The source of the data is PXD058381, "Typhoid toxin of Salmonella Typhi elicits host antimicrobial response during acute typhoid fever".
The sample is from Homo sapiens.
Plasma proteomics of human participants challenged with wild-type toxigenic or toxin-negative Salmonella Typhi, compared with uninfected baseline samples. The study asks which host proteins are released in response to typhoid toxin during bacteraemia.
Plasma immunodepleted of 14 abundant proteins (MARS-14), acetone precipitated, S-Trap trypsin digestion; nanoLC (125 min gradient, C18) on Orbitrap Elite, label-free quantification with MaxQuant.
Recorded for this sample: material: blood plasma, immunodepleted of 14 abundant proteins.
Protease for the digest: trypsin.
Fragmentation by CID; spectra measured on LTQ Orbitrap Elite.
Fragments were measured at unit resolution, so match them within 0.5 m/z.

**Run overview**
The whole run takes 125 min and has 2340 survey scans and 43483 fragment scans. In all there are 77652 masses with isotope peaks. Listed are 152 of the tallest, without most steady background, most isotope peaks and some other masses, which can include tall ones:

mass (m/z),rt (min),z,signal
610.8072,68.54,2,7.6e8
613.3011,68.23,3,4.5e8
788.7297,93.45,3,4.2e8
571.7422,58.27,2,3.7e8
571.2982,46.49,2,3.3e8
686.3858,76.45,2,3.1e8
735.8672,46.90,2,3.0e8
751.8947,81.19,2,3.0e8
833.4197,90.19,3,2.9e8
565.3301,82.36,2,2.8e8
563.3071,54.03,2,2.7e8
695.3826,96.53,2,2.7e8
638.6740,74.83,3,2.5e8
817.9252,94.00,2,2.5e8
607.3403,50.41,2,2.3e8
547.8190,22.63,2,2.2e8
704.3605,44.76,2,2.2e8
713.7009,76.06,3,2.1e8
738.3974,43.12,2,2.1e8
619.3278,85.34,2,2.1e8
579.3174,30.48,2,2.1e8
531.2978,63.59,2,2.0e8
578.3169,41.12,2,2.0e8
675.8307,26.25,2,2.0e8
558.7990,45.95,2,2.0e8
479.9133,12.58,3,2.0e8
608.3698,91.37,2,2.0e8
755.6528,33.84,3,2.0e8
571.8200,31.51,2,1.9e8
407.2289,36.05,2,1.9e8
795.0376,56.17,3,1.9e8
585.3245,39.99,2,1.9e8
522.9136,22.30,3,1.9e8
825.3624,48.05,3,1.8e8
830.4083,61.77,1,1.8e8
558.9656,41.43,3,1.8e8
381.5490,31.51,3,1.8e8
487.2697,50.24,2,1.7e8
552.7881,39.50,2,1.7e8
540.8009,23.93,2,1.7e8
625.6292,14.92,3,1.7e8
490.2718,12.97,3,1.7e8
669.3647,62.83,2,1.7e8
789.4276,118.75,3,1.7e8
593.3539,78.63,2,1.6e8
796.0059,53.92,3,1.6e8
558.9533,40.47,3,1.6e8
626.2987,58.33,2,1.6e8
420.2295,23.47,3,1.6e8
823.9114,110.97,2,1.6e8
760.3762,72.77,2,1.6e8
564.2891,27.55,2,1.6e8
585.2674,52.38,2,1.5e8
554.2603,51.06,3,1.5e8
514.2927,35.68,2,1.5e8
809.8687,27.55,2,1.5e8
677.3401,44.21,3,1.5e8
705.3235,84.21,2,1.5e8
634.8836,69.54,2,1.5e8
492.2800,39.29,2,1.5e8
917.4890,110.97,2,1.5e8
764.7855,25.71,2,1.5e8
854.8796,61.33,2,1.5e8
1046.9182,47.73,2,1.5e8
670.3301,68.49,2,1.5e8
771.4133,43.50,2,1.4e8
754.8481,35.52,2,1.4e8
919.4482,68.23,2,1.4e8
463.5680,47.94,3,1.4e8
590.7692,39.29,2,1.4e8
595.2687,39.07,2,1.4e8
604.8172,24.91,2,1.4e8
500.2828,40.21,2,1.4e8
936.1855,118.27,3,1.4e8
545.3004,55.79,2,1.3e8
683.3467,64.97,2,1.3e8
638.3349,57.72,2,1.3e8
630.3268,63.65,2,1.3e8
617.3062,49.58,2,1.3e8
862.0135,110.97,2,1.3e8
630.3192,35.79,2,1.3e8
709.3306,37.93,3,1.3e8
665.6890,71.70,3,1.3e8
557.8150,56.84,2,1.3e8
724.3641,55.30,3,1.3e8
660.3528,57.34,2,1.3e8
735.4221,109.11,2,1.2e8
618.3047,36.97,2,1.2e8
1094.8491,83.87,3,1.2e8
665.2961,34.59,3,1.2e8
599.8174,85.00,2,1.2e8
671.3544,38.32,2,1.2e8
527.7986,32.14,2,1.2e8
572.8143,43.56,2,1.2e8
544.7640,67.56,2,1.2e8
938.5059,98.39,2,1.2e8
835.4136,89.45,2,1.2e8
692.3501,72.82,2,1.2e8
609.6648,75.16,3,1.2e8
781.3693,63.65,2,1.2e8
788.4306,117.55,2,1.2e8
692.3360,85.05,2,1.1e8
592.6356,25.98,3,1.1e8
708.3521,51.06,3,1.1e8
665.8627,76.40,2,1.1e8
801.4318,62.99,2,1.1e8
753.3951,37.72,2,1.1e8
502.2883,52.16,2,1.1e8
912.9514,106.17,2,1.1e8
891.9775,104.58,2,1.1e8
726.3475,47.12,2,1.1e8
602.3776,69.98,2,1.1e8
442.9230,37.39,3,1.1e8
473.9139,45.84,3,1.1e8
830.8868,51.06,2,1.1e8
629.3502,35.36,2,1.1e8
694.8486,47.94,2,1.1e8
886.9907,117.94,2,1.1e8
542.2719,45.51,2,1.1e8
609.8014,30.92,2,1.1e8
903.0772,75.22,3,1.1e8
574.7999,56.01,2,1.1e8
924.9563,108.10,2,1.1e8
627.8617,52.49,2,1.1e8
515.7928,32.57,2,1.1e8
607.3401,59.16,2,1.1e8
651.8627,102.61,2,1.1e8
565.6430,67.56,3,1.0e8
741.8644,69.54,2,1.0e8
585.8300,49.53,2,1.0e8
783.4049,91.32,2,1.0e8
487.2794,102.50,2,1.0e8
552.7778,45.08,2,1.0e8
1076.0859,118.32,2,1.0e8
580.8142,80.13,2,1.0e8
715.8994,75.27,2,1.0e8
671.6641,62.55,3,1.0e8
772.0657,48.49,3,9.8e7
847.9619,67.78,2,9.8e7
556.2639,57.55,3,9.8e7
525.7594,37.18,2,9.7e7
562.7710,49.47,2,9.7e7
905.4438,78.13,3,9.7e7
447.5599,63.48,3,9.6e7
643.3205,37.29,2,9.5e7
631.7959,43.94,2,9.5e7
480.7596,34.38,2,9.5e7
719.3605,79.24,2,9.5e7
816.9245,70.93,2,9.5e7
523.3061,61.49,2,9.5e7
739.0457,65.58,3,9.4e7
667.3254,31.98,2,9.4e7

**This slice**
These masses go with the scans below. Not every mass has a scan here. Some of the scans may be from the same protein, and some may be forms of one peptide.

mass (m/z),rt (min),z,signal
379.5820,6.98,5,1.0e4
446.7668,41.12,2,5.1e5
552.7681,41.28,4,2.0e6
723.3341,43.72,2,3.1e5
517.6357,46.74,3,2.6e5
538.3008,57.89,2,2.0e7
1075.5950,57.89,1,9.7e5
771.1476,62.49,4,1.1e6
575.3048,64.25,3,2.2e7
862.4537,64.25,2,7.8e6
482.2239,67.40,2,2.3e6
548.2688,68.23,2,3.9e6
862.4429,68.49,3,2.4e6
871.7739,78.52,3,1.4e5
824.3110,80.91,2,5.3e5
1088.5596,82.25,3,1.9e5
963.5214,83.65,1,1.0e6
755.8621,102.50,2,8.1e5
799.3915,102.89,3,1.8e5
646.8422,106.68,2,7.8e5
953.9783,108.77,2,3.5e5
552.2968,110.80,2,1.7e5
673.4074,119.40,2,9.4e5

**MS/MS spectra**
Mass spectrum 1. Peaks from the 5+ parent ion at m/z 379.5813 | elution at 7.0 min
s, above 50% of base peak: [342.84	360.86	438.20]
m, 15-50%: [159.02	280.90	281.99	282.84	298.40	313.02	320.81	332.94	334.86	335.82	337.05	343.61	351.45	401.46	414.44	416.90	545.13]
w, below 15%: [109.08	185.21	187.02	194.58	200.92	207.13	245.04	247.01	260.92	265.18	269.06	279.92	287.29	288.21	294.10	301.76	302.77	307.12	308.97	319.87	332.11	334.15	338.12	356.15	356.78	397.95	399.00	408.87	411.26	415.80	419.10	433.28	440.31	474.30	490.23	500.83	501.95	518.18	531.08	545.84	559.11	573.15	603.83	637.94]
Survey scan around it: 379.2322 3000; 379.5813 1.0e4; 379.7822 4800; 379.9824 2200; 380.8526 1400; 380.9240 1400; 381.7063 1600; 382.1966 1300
First choice: unidentified

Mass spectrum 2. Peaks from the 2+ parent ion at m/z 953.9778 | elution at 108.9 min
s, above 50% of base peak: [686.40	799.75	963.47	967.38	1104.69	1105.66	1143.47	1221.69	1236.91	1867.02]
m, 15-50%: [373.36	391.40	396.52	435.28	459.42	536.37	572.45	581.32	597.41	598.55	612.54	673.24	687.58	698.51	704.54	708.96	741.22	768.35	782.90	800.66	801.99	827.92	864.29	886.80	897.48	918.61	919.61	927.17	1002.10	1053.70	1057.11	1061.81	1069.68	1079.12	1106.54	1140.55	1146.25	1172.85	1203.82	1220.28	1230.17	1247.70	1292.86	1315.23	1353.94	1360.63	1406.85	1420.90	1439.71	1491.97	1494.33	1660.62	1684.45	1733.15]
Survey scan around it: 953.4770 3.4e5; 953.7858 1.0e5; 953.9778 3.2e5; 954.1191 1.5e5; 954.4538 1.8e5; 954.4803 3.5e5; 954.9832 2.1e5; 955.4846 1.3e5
First choice: unknown

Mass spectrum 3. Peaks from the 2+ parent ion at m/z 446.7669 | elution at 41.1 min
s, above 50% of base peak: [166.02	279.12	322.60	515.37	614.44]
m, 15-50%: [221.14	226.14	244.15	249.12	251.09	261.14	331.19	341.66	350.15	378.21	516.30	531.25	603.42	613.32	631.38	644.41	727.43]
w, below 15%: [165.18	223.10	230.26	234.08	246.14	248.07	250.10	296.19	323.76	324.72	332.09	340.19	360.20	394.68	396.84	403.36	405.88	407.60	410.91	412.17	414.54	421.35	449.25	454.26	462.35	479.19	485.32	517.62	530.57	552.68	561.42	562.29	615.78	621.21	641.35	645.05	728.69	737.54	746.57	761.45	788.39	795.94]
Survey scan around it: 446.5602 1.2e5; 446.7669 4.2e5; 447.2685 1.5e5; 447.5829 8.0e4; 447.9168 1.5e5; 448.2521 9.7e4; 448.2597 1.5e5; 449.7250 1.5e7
First choice: [+27.9949]-HLVALSPK
Conf.: 85%
Protein: Corticosteroid-binding globulin (SERPINA6, P08185)
Fragment matches:
m/z 614.44: y(6)
m/z 515.37: y(5)
m/z 279.12: b(2)
m/z 166.02: b(1)
m/z 244.15: y(2)
m/z 727.43: y(7)
m/z 331.19: y(3)
m/z 378.21: b(3)
m/z 261.14: b(2)-H2O
m/z 251.09: a(2)
m/z 631.38: b(6)-H2O
m/z 350.15: a(3)
m/z 516.30: y(5) iso1
m/z 226.14: y(2)-H2O
m/z 360.20: b(3)-H2O
m/z 562.29: b(5)
m/z 449.25: b(4)

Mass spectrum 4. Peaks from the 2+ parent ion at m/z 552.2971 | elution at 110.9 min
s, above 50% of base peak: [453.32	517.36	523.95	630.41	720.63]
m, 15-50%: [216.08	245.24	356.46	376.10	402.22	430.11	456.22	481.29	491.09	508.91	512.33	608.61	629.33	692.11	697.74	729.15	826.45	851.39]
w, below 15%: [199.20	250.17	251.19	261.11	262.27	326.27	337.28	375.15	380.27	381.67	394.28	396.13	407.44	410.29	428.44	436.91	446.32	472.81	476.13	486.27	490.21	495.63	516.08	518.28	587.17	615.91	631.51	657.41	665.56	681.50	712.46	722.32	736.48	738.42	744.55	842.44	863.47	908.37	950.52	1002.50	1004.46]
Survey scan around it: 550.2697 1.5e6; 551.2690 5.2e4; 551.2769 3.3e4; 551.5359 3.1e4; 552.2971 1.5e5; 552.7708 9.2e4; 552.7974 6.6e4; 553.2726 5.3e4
First choice: [+27.9949]-MNTVIAALSR
Conf.: 85%
Protein: Corticosteroid-binding globulin (SERPINA6, P08185)
Fragment matches:
m/z 630.41: y(6)
m/z 517.36: y(5)
m/z 729.15: b(7) or y(7)
m/z 456.22: b(4)-H2O
m/z 518.28: y(5) iso1
m/z 587.17: b(5)
m/z 375.15: y(3) or b(3)
m/z 631.51: y(6) iso1
m/z 446.32: y(4)
m/z 472.81: y(9)++
m/z 842.44: b(8)

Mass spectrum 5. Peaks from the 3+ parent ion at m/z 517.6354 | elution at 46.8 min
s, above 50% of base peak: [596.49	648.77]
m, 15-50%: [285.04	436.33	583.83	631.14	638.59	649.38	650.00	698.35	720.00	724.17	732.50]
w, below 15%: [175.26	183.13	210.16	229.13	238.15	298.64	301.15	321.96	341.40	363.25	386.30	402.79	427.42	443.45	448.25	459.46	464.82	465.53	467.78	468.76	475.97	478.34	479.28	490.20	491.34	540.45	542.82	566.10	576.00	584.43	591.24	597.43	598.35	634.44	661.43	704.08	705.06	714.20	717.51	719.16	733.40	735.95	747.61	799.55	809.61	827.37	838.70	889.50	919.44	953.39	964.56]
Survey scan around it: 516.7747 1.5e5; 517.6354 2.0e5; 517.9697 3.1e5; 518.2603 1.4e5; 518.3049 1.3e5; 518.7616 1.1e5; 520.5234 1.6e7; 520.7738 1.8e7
First choice: [+27.9949]-KVESELIKPINPR
Conf.: 85%
Protein: Vitamin K-dependent protein S (PROS1, P07225)
Fragment matches:
m/z 648.77: y(11)++
m/z 596.49: y(5)
m/z 698.35: y(12)++
m/z 583.83: y(10)++ or b(10)++
m/z 475.97: y(8)++
m/z 597.43: y(5) iso1
m/z 478.34: b(8)++
m/z 386.30: y(3)
m/z 714.20: b(6)
m/z 540.45: y(9)++
m/z 238.15: b(2)-H2O
m/z 175.26: y(1)
m/z 827.37: b(7)
m/z 298.64: y(5)++
m/z 301.15: b(5)++

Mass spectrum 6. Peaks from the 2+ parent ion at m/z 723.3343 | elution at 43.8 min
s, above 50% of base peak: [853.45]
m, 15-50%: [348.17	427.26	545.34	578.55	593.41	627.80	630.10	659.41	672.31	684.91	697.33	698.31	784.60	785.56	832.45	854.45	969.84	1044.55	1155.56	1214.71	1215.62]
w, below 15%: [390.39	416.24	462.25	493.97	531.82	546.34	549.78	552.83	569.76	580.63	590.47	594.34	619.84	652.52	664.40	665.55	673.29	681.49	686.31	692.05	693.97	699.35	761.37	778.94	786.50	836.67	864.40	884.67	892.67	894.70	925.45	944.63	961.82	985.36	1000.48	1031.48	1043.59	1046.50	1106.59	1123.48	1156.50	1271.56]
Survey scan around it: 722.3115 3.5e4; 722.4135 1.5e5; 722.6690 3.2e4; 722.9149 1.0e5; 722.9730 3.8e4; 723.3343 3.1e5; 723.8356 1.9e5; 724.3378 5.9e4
First choice: [+27.9949]-YVGNMHGNEALGR
Conf.: 90%
Protein: Carboxypeptidase N catalytic chain (CPN1, P15169)
Fragment matches:
m/z 853.45: y(8)
m/z 578.55: y(11)++
m/z 854.45: y(8) iso1
m/z 593.41: b(5)
m/z 659.41: y(6)
m/z 1155.56: y(11)
m/z 427.26: y(8)++
m/z 545.34: y(5)
m/z 348.17: b(3)
m/z 416.24: y(4)
m/z 462.25: b(4)
m/z 549.78: y(10)++
m/z 594.34: b(5) iso1
m/z 1156.50: y(11) iso1
m/z 1271.56: b(12)

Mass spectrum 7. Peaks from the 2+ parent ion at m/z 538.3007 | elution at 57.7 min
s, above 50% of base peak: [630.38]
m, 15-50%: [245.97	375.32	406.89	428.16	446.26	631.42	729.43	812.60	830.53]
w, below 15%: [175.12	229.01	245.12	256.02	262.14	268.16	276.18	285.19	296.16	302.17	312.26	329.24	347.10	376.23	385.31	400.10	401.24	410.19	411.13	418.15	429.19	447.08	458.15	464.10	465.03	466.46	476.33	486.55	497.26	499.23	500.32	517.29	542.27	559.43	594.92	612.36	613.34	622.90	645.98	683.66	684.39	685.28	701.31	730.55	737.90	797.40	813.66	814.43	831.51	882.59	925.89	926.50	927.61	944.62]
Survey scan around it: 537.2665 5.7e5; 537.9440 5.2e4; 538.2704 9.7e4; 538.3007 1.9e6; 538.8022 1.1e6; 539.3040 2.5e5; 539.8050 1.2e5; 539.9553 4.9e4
Against scan 4, the neutral mass is about 27.99 Da lighter. The peaks in common include that scan's y(4), y(5) and y(6).
First choice: MNTVIAALSR
Conf.: 99%
Protein: Corticosteroid-binding globulin (SERPINA6, P08185)
Fragment matches:
m/z 630.38: y(6)
m/z 446.26: y(4)
m/z 406.89: y(8)-H2O++
m/z 428.16: b(4)-H2O
m/z 729.43: y(7)
m/z 830.53: y(8)
m/z 245.97: b(2)
m/z 375.32: y(3)
m/z 631.42: y(6) iso1
m/z 347.10: b(3)
m/z 262.14: y(2)
m/z 831.51: y(8) iso1
m/z 229.01: b(2)-NH3
m/z 329.24: b(3)-H2O
m/z 418.15: a(4)
m/z 447.08: y(4) iso1
m/z 797.40: b(8)-NH3
m/z 175.12: y(1)
m/z 499.23: y(5)-H2O
m/z 517.29: y(5)
m/z 926.50: y(9)-H2O
m/z 542.27: b(5)-NH3
m/z 730.55: y(7) iso1
m/z 245.12: y(2)-NH3
m/z 944.62: y(9)
m/z 684.39: b(7)-NH3
m/z 701.31: b(7)

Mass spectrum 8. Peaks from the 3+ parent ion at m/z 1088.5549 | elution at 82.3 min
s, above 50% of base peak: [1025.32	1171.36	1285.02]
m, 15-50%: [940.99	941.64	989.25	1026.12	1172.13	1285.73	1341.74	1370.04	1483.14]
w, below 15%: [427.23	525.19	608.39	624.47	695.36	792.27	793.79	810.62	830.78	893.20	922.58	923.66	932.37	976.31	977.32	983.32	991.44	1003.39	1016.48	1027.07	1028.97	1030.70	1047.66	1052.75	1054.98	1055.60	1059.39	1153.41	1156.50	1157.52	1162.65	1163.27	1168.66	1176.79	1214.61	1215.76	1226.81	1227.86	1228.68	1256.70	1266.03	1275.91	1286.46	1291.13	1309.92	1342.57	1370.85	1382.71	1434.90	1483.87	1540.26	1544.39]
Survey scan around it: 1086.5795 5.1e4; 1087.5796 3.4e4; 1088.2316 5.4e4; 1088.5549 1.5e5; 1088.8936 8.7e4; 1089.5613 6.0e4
First choice: SPNPEGINIYEPAPPTGPTQRPLETLGN[+0.9840]FR
Conf.: 85%
Protein: F-box only protein 50 (NCCRP1, Q6ZVX7)
Fragment matches:
m/z 1025.32: y(19)++
m/z 1285.02: y(23)++
m/z 1171.36: y(21)++
m/z 989.25: y(27)+++
m/z 1483.14: y(27)++
m/z 1370.04: y(25)++
m/z 941.64: y(17)++
m/z 1341.74: y(24)++
m/z 1540.26: y(28)++
m/z 1227.86: y(22)++
m/z 1434.90: y(26)++
m/z 983.32: y(27)-H2O+++
m/z 1214.61: b(11)
m/z 922.58: b(9)
m/z 695.36: b(7)
m/z 1382.71: b(13)
m/z 525.19: b(5)
m/z 1047.66: y(9)
m/z 1215.76: b(11) iso1
m/z 1157.52: b(22)++
m/z 792.27: b(8)-NH3
m/z 893.20: y(16)++

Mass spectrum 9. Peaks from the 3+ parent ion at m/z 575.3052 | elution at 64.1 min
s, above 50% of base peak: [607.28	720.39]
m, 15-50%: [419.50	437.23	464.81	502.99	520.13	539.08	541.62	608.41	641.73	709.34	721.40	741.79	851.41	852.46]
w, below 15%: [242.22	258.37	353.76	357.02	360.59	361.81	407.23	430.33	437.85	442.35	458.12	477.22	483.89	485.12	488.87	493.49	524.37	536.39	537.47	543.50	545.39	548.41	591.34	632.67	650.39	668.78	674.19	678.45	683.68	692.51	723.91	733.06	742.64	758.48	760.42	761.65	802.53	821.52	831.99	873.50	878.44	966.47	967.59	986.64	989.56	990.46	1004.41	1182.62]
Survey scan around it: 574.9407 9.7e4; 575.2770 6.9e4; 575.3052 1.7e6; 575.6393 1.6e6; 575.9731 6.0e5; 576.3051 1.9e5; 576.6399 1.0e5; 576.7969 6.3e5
First choice: IKVTTSQDMLSIMEK
Conf.: 99%
Protein: Plasma protease C1 inhibitor (SERPING1, P05155)
Fragment matches:
m/z 607.28: y(5)
m/z 720.39: y(6)
m/z 520.13: y(4)
m/z 641.73: y(11)++
m/z 741.79: y(13)++
m/z 721.40: y(6) iso1
m/z 851.41: y(7)
m/z 437.23: b(8)++
m/z 502.99: b(9)++
m/z 608.41: y(5) iso1
m/z 242.22: b(2)
m/z 1004.41: b(9)
m/z 966.47: y(8)
m/z 873.50: b(8)
m/z 407.23: y(3)
m/z 483.89: y(8)++
m/z 758.48: b(7)
m/z 442.35: b(4)
m/z 692.51: y(12)++
m/z 591.34: y(10)++

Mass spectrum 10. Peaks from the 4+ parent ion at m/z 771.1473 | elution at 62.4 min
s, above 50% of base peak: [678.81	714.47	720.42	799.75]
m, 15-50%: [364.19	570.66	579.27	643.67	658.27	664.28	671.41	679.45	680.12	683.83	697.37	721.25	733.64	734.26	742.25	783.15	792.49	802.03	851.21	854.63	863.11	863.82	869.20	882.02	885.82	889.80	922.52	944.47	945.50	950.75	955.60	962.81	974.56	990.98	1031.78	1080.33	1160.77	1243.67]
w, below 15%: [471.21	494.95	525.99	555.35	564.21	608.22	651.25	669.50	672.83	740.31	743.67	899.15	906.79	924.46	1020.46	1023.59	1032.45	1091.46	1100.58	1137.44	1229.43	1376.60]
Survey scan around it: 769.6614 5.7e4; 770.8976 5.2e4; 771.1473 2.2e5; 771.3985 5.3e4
First choice: IHILPSM[+15.9949]NPDGYEVAAAQGPNKPGYLVGR isolated at M+1
Conf.: 85%
Protein: Carboxypeptidase N catalytic chain (CPN1, P15169)
Fragment matches:
m/z 720.42: y(21)+++
m/z 799.75: y(16)++
m/z 678.81: y(13)++
m/z 714.47: y(14)++
m/z 742.25: b(13)++
m/z 869.20: y(25)+++
m/z 579.27: y(11)++
m/z 950.75: b(27)+++
m/z 863.11: b(16)++
m/z 990.98: b(19)++
m/z 962.81: b(18)++
m/z 1080.33: y(21)++
m/z 922.52: b(8)
m/z 863.82: y(17)++
m/z 1031.78: y(20)++
m/z 364.19: b(3)
m/z 664.28: y(6)
m/z 1160.77: b(22)++
m/z 1100.58: y(10)
m/z 906.79: y(26)+++
m/z 1137.44: y(22)++

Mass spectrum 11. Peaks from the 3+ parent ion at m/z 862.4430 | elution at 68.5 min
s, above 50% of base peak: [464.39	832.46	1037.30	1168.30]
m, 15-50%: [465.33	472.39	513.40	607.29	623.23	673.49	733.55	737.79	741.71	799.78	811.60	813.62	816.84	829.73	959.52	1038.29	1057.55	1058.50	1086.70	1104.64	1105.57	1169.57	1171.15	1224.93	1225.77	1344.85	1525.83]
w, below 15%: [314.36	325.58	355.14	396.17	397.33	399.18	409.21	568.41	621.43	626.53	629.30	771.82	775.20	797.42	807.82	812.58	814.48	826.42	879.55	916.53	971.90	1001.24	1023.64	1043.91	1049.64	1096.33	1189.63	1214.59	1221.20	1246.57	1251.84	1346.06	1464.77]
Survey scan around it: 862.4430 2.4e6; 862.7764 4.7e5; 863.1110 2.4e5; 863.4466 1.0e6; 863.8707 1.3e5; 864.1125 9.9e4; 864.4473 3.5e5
First choice: HLYVLEFSDHPGIHEPLEPEVK
Conf.: 90%
Protein: Carboxypeptidase N catalytic chain (CPN1, P15169)
Fragment matches:
m/z 1168.30: y(20)++
m/z 1037.30: y(18)++
m/z 741.71: y(13)++
m/z 1057.55: b(18)++
m/z 472.39: y(4)
m/z 1224.93: y(21)++
m/z 1086.70: y(19)++
m/z 1104.64: b(9)
m/z 1105.57: b(9) iso1
m/z 513.40: b(4)
m/z 1344.85: y(12)
m/z 811.60: y(7)
m/z 626.53: b(5)
m/z 621.43: b(10)++
m/z 812.58: y(7) iso1

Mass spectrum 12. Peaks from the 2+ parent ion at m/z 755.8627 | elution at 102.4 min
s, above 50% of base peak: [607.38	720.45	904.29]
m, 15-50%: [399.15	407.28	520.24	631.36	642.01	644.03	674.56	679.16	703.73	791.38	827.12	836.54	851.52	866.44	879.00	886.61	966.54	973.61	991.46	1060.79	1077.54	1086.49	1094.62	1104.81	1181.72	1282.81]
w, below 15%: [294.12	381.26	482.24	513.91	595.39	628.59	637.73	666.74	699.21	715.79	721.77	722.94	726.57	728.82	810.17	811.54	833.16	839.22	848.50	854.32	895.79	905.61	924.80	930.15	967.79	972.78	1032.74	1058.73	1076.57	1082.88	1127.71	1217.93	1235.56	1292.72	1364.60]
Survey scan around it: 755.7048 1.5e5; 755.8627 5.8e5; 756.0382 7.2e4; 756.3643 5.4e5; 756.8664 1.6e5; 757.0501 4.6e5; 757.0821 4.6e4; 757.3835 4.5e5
Relative to scan 9, this peptide measures about 213.18 Da lighter. The peaks in common include that scan's y(3), y(4), y(5), y(6), y(7), y(8) and y(11)++. Shifted by that mass: that scan's b(9) to 791.38 (b(7) here).
First choice: [+27.9949]-VTTSQDMLSIMEK
Conf.: 90%
Protein: Plasma protease C1 inhibitor (SERPING1, P05155)
Fragment matches:
m/z 607.38: y(5)
m/z 720.45: y(6)
m/z 1086.49: b(10)-H2O
m/z 407.28: y(3)
m/z 791.38: b(7)
m/z 991.46: b(9)
m/z 966.54: y(8)
m/z 851.52: y(7)
m/z 642.01: y(11)++
m/z 520.24: y(4)
m/z 1077.54: y(9)-NH3
m/z 1094.62: y(9)
m/z 399.15: b(4)-H2O
m/z 1181.72: y(10)
m/z 1282.81: y(11)
m/z 1235.56: b(11)
m/z 1076.57: y(9)-H2O or a(10)
m/z 1364.60: b(12)

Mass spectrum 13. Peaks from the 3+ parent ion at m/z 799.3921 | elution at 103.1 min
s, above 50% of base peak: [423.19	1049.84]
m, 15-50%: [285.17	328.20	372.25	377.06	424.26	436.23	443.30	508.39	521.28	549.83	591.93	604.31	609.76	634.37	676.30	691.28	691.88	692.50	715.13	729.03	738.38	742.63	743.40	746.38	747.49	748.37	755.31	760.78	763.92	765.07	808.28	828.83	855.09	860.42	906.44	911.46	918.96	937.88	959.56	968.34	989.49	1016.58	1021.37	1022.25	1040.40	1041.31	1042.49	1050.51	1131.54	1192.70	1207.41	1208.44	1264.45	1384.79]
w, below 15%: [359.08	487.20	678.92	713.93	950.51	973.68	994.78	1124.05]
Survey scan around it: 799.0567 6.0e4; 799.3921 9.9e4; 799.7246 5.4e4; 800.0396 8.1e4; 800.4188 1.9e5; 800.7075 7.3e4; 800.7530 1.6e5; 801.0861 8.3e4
First choice: unidentified

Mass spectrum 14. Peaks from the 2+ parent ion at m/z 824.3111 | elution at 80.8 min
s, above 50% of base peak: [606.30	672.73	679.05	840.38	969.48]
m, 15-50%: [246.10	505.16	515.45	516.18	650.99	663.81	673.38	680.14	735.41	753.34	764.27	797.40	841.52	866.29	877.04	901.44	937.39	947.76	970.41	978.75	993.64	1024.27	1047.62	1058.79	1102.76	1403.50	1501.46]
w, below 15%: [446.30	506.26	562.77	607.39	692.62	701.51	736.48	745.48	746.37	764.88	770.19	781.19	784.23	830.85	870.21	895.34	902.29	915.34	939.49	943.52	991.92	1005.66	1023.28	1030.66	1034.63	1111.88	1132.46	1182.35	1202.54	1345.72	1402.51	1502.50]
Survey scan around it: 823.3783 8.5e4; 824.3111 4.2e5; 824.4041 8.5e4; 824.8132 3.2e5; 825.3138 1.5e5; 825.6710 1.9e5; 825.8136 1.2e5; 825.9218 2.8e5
First choice: C[+39.9949]C[+57.0215]PDYESFC[+57.0215]AEVK
Conf.: 70%
Protein: a variant or close relative of Proteoglycan 4 (PRG4, Q92954), if the peptide is right
Fragment matches:
m/z 840.38: y(7)
m/z 969.48: y(8)
m/z 679.05: b(5)
m/z 672.73: y(11)++
m/z 606.30: y(5)
m/z 970.41: y(8) iso1
m/z 1024.27: b(8)-H2O
m/z 1501.46: b(12)
m/z 516.18: b(4)
m/z 753.34: y(6)
m/z 841.52: y(7) iso1
m/z 680.14: b(5) iso1
m/z 246.10: y(2)
m/z 1403.50: b(11) iso1
m/z 607.39: y(5) iso1
m/z 1402.51: b(11)
m/z 1502.50: b(12) iso1
m/z 1132.46: y(9)
m/z 446.30: y(4)
m/z 895.34: b(7)

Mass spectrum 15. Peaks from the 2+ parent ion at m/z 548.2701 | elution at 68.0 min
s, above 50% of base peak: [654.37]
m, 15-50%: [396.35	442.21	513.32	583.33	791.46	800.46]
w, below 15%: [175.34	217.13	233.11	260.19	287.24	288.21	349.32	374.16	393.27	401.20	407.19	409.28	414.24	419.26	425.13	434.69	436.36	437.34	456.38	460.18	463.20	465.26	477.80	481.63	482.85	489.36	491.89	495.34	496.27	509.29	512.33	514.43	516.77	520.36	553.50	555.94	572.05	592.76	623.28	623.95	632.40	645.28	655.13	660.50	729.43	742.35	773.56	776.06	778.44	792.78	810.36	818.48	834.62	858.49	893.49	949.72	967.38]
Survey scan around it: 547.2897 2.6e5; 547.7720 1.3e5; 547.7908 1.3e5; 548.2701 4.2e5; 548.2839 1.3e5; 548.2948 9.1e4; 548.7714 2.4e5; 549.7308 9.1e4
First choice: [+27.9949]-LYHAFSAMK
Conf.: 85%
Protein: Plasma protease C1 inhibitor (SERPING1, P05155)
Fragment matches:
m/z 654.37: y(6)
m/z 396.35: y(7)++
m/z 442.21: b(3)
m/z 791.46: y(7)
m/z 800.46: b(7)-H2O
m/z 583.33: y(5)
m/z 513.32: b(4)
m/z 818.48: b(7)
m/z 436.36: y(4)
m/z 660.50: b(5)
m/z 414.24: a(3)
m/z 729.43: b(6)-H2O
m/z 349.32: y(3)
m/z 477.80: y(8)++
m/z 419.26: y(4)-NH3
m/z 287.24: b(2)-H2O
m/z 495.34: b(4)-H2O
m/z 437.34: y(4) iso1
m/z 514.43: b(4) iso1
m/z 260.19: y(2)-H2O
m/z 632.40: a(5)

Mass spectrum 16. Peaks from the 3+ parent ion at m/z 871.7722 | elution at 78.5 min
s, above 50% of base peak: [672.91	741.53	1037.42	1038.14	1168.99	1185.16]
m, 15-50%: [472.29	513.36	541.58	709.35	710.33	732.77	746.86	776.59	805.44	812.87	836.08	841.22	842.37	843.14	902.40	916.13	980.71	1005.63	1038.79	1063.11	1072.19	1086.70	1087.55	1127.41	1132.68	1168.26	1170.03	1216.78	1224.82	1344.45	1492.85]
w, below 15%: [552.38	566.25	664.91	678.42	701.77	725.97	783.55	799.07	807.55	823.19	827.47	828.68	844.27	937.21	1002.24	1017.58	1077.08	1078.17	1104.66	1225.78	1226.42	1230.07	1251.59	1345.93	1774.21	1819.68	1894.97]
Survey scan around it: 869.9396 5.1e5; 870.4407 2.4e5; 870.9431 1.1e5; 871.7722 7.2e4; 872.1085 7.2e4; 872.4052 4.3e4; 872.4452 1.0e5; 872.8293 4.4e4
Against scan 11, this peptide measures about 27.99 Da heavier. Recurring here: that scan's y(4), y(13)++, y(18)++, y(19)++, y(20)++ and y(21)++. Moved by the same mass: that scan's b(9) to 1132.68.
First choice: [+27.9949]-HLYVLEFSDHPGIHEPLEPEVK
Conf.: 80%
Protein: Carboxypeptidase N catalytic chain (CPN1, P15169), if the peptide is right
Fragment matches:
m/z 1037.42: y(18)++
m/z 741.53: y(13)++
m/z 672.91: y(12)++
m/z 916.13: y(16)++
m/z 902.40: b(15)++
m/z 472.29: y(4)
m/z 1086.70: y(19)++
m/z 980.71: y(17)++
m/z 842.37: y(15)++
m/z 1168.26: y(20)++
m/z 513.36: a(4) or b(13)+++
m/z 1224.82: y(21)++
m/z 1132.68: b(9)
m/z 783.55: b(6)
m/z 1251.59: b(10)-H2O
m/z 799.07: y(14)++
m/z 823.19: b(21)+++
m/z 1017.58: b(8)

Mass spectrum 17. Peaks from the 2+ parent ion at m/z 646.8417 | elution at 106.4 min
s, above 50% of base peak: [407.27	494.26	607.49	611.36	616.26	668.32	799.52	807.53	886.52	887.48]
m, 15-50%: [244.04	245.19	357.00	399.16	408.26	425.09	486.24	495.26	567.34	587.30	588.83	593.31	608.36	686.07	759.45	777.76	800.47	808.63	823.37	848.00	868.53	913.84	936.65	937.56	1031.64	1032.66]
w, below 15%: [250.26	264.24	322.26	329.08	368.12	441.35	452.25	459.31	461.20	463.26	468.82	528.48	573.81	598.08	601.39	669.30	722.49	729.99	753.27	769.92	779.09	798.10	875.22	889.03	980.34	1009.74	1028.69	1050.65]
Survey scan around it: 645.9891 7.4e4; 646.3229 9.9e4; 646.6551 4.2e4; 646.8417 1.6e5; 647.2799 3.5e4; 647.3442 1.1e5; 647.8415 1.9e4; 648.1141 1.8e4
First choice: [+27.9949]-TNLESILSYPK
Conf.: 80%
Protein: Plasma protease C1 inhibitor (SERPING1, P05155), if the peptide is right
Fragment matches:
m/z 407.27: y(3)
m/z 799.52: b(7)
m/z 886.52: b(8)
m/z 807.53: y(7)
m/z 494.26: y(4)
m/z 607.49: y(5)
m/z 668.32: b(6)-H2O
m/z 244.04: b(2) or y(2)
m/z 808.63: y(7) iso1
m/z 936.65: y(8)
m/z 800.47: b(7) iso1
m/z 1031.64: b(9)-H2O or y(9)-H2O
m/z 868.53: b(8)-H2O
m/z 486.24: b(4)
m/z 408.26: y(3) iso1
m/z 468.82: y(8)++
m/z 669.30: b(6)-H2O iso1

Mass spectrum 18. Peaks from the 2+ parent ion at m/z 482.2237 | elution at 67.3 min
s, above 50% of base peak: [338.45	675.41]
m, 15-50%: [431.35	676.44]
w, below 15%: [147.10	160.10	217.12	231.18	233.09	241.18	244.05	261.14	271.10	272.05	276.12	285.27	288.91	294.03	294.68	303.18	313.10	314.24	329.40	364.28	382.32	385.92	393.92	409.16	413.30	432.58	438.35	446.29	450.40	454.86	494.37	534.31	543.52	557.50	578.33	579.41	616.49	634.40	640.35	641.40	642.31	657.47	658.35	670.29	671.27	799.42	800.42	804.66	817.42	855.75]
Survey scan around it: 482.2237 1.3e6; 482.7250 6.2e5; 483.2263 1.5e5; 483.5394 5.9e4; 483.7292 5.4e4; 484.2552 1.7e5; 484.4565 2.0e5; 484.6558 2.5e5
First choice: [+27.9949]-MEPFHFK
Conf.: 80%
Protein: Plasma protease C1 inhibitor (SERPING1, P05155), if the peptide is right
Fragment matches:
m/z 675.41: y(5)
m/z 338.45: y(5)++
m/z 676.44: y(5) iso1
m/z 431.35: y(3)
m/z 393.92: y(6)-H2O++
m/z 657.47: y(5)-H2O
m/z 670.29: b(5)
m/z 578.33: y(4)
m/z 294.03: y(2)
m/z 271.10: b(2)-H2O
m/z 642.31: a(5)
m/z 160.10: b(1)
m/z 817.42: b(6)
m/z 671.27: b(5) iso1
m/z 261.14: a(2)
m/z 147.10: y(1)
m/z 579.41: y(4) iso1

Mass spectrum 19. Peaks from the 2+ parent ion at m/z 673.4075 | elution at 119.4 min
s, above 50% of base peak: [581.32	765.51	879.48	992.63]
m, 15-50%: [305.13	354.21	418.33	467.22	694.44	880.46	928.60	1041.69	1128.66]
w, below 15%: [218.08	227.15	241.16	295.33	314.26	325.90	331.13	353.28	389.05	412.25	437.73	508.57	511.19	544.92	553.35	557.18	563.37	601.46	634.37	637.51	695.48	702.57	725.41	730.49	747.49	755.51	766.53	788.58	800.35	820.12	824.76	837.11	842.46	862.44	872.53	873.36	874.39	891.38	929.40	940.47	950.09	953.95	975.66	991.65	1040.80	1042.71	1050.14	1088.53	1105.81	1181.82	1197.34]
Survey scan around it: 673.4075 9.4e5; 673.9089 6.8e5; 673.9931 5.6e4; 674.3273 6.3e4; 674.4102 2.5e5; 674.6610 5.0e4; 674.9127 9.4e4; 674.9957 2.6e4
First choice: [+27.9949]-LVLLNAIYLSAK
Conf.: 90%
Protein: Plasma protease C1 inhibitor (SERPING1, P05155)
Fragment matches:
m/z 879.48: y(8)
m/z 581.32: y(5)
m/z 765.51: y(7)
m/z 992.63: y(9)
m/z 1041.69: b(9)
m/z 694.44: y(6)
m/z 354.21: b(3)
m/z 928.60: b(8)
m/z 467.22: b(4)
m/z 1128.66: b(10)
m/z 418.33: y(4)
m/z 305.13: y(3)
m/z 880.46: y(8) iso1
m/z 553.35: a(5) or y(10)++
m/z 975.66: y(9)-NH3
m/z 241.16: b(2)
m/z 1105.81: y(10)
m/z 1181.82: b(11)-H2O
m/z 862.44: y(8)-NH3
m/z 766.53: y(7) iso1
m/z 218.08: y(2)
m/z 634.37: b(6)-H2O
m/z 1042.71: b(9) iso1
m/z 695.48: y(6) iso1

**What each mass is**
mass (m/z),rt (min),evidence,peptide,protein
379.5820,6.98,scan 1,unlabelled,-
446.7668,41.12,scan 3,[+27.9949]-HLVALSPK,SERPINA6
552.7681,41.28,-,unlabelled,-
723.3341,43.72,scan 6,[+27.9949]-YVGNMHGNEALGR,CPN1
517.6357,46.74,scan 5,[+27.9949]-KVESELIKPINPR,PROS1
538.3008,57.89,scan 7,MNTVIAALSR,SERPINA6
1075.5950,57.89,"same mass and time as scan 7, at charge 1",MNTVIAALSR,SERPINA6
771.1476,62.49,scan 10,IHILPSM[+15.9949]NPDGYEVAAAQGPNKPGYLVGR isolated at M+1,CPN1
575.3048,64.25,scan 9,IKVTTSQDMLSIMEK,SERPING1
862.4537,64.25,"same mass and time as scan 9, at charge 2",IKVTTSQDMLSIMEK,SERPING1
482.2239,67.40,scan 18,[+27.9949]-MEPFHFK (uncertain),"SERPING1, if the peptide is right"
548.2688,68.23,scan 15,[+27.9949]-LYHAFSAMK,SERPING1
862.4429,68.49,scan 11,HLYVLEFSDHPGIHEPLEPEVK,CPN1
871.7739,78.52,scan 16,[+27.9949]-HLYVLEFSDHPGIHEPLEPEVK (uncertain),"CPN1, if the peptide is right"
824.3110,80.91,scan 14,C[+39.9949]C[+57.0215]PDYESFC[+57.0215]AEVK (uncertain),"a variant or close relative of PRG4, if the peptide is right"
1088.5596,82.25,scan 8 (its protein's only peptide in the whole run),SPNPEGINIYEPAPPTGPTQRPLETLGN[+0.9840]FR,NCCRP1 (rests on one peptide)
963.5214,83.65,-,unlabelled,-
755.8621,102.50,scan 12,[+27.9949]-VTTSQDMLSIMEK,SERPING1
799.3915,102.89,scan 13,unlabelled,-
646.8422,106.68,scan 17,[+27.9949]-TNLESILSYPK (uncertain),"SERPING1, if the peptide is right"
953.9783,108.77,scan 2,unlabelled,-
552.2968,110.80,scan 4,[+27.9949]-MNTVIAALSR,SERPINA6
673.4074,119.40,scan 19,[+27.9949]-LVLLNAIYLSAK,SERPING1

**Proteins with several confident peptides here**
- Scans 3, 4 and 7: 2 peptides of Corticosteroid-binding globulin (SERPINA6, P08185). These scans cover residues 53-60 and 273-282 of its 405 residues.
- Scans 6, 10 and 11: 3 peptides of Carboxypeptidase N catalytic chain (CPN1, P15169). These scans cover residues 59-93 and 123-151 of its 458 residues. Scan 16 may belong here too.
- Scans 9, 12, 15 and 19: 4 peptides of Plasma protease C1 inhibitor (SERPING1, P05155). These scans cover residues 153-161, 287-298 and 401-415 of its 500 residues. Scans 17 and 18 may belong here too.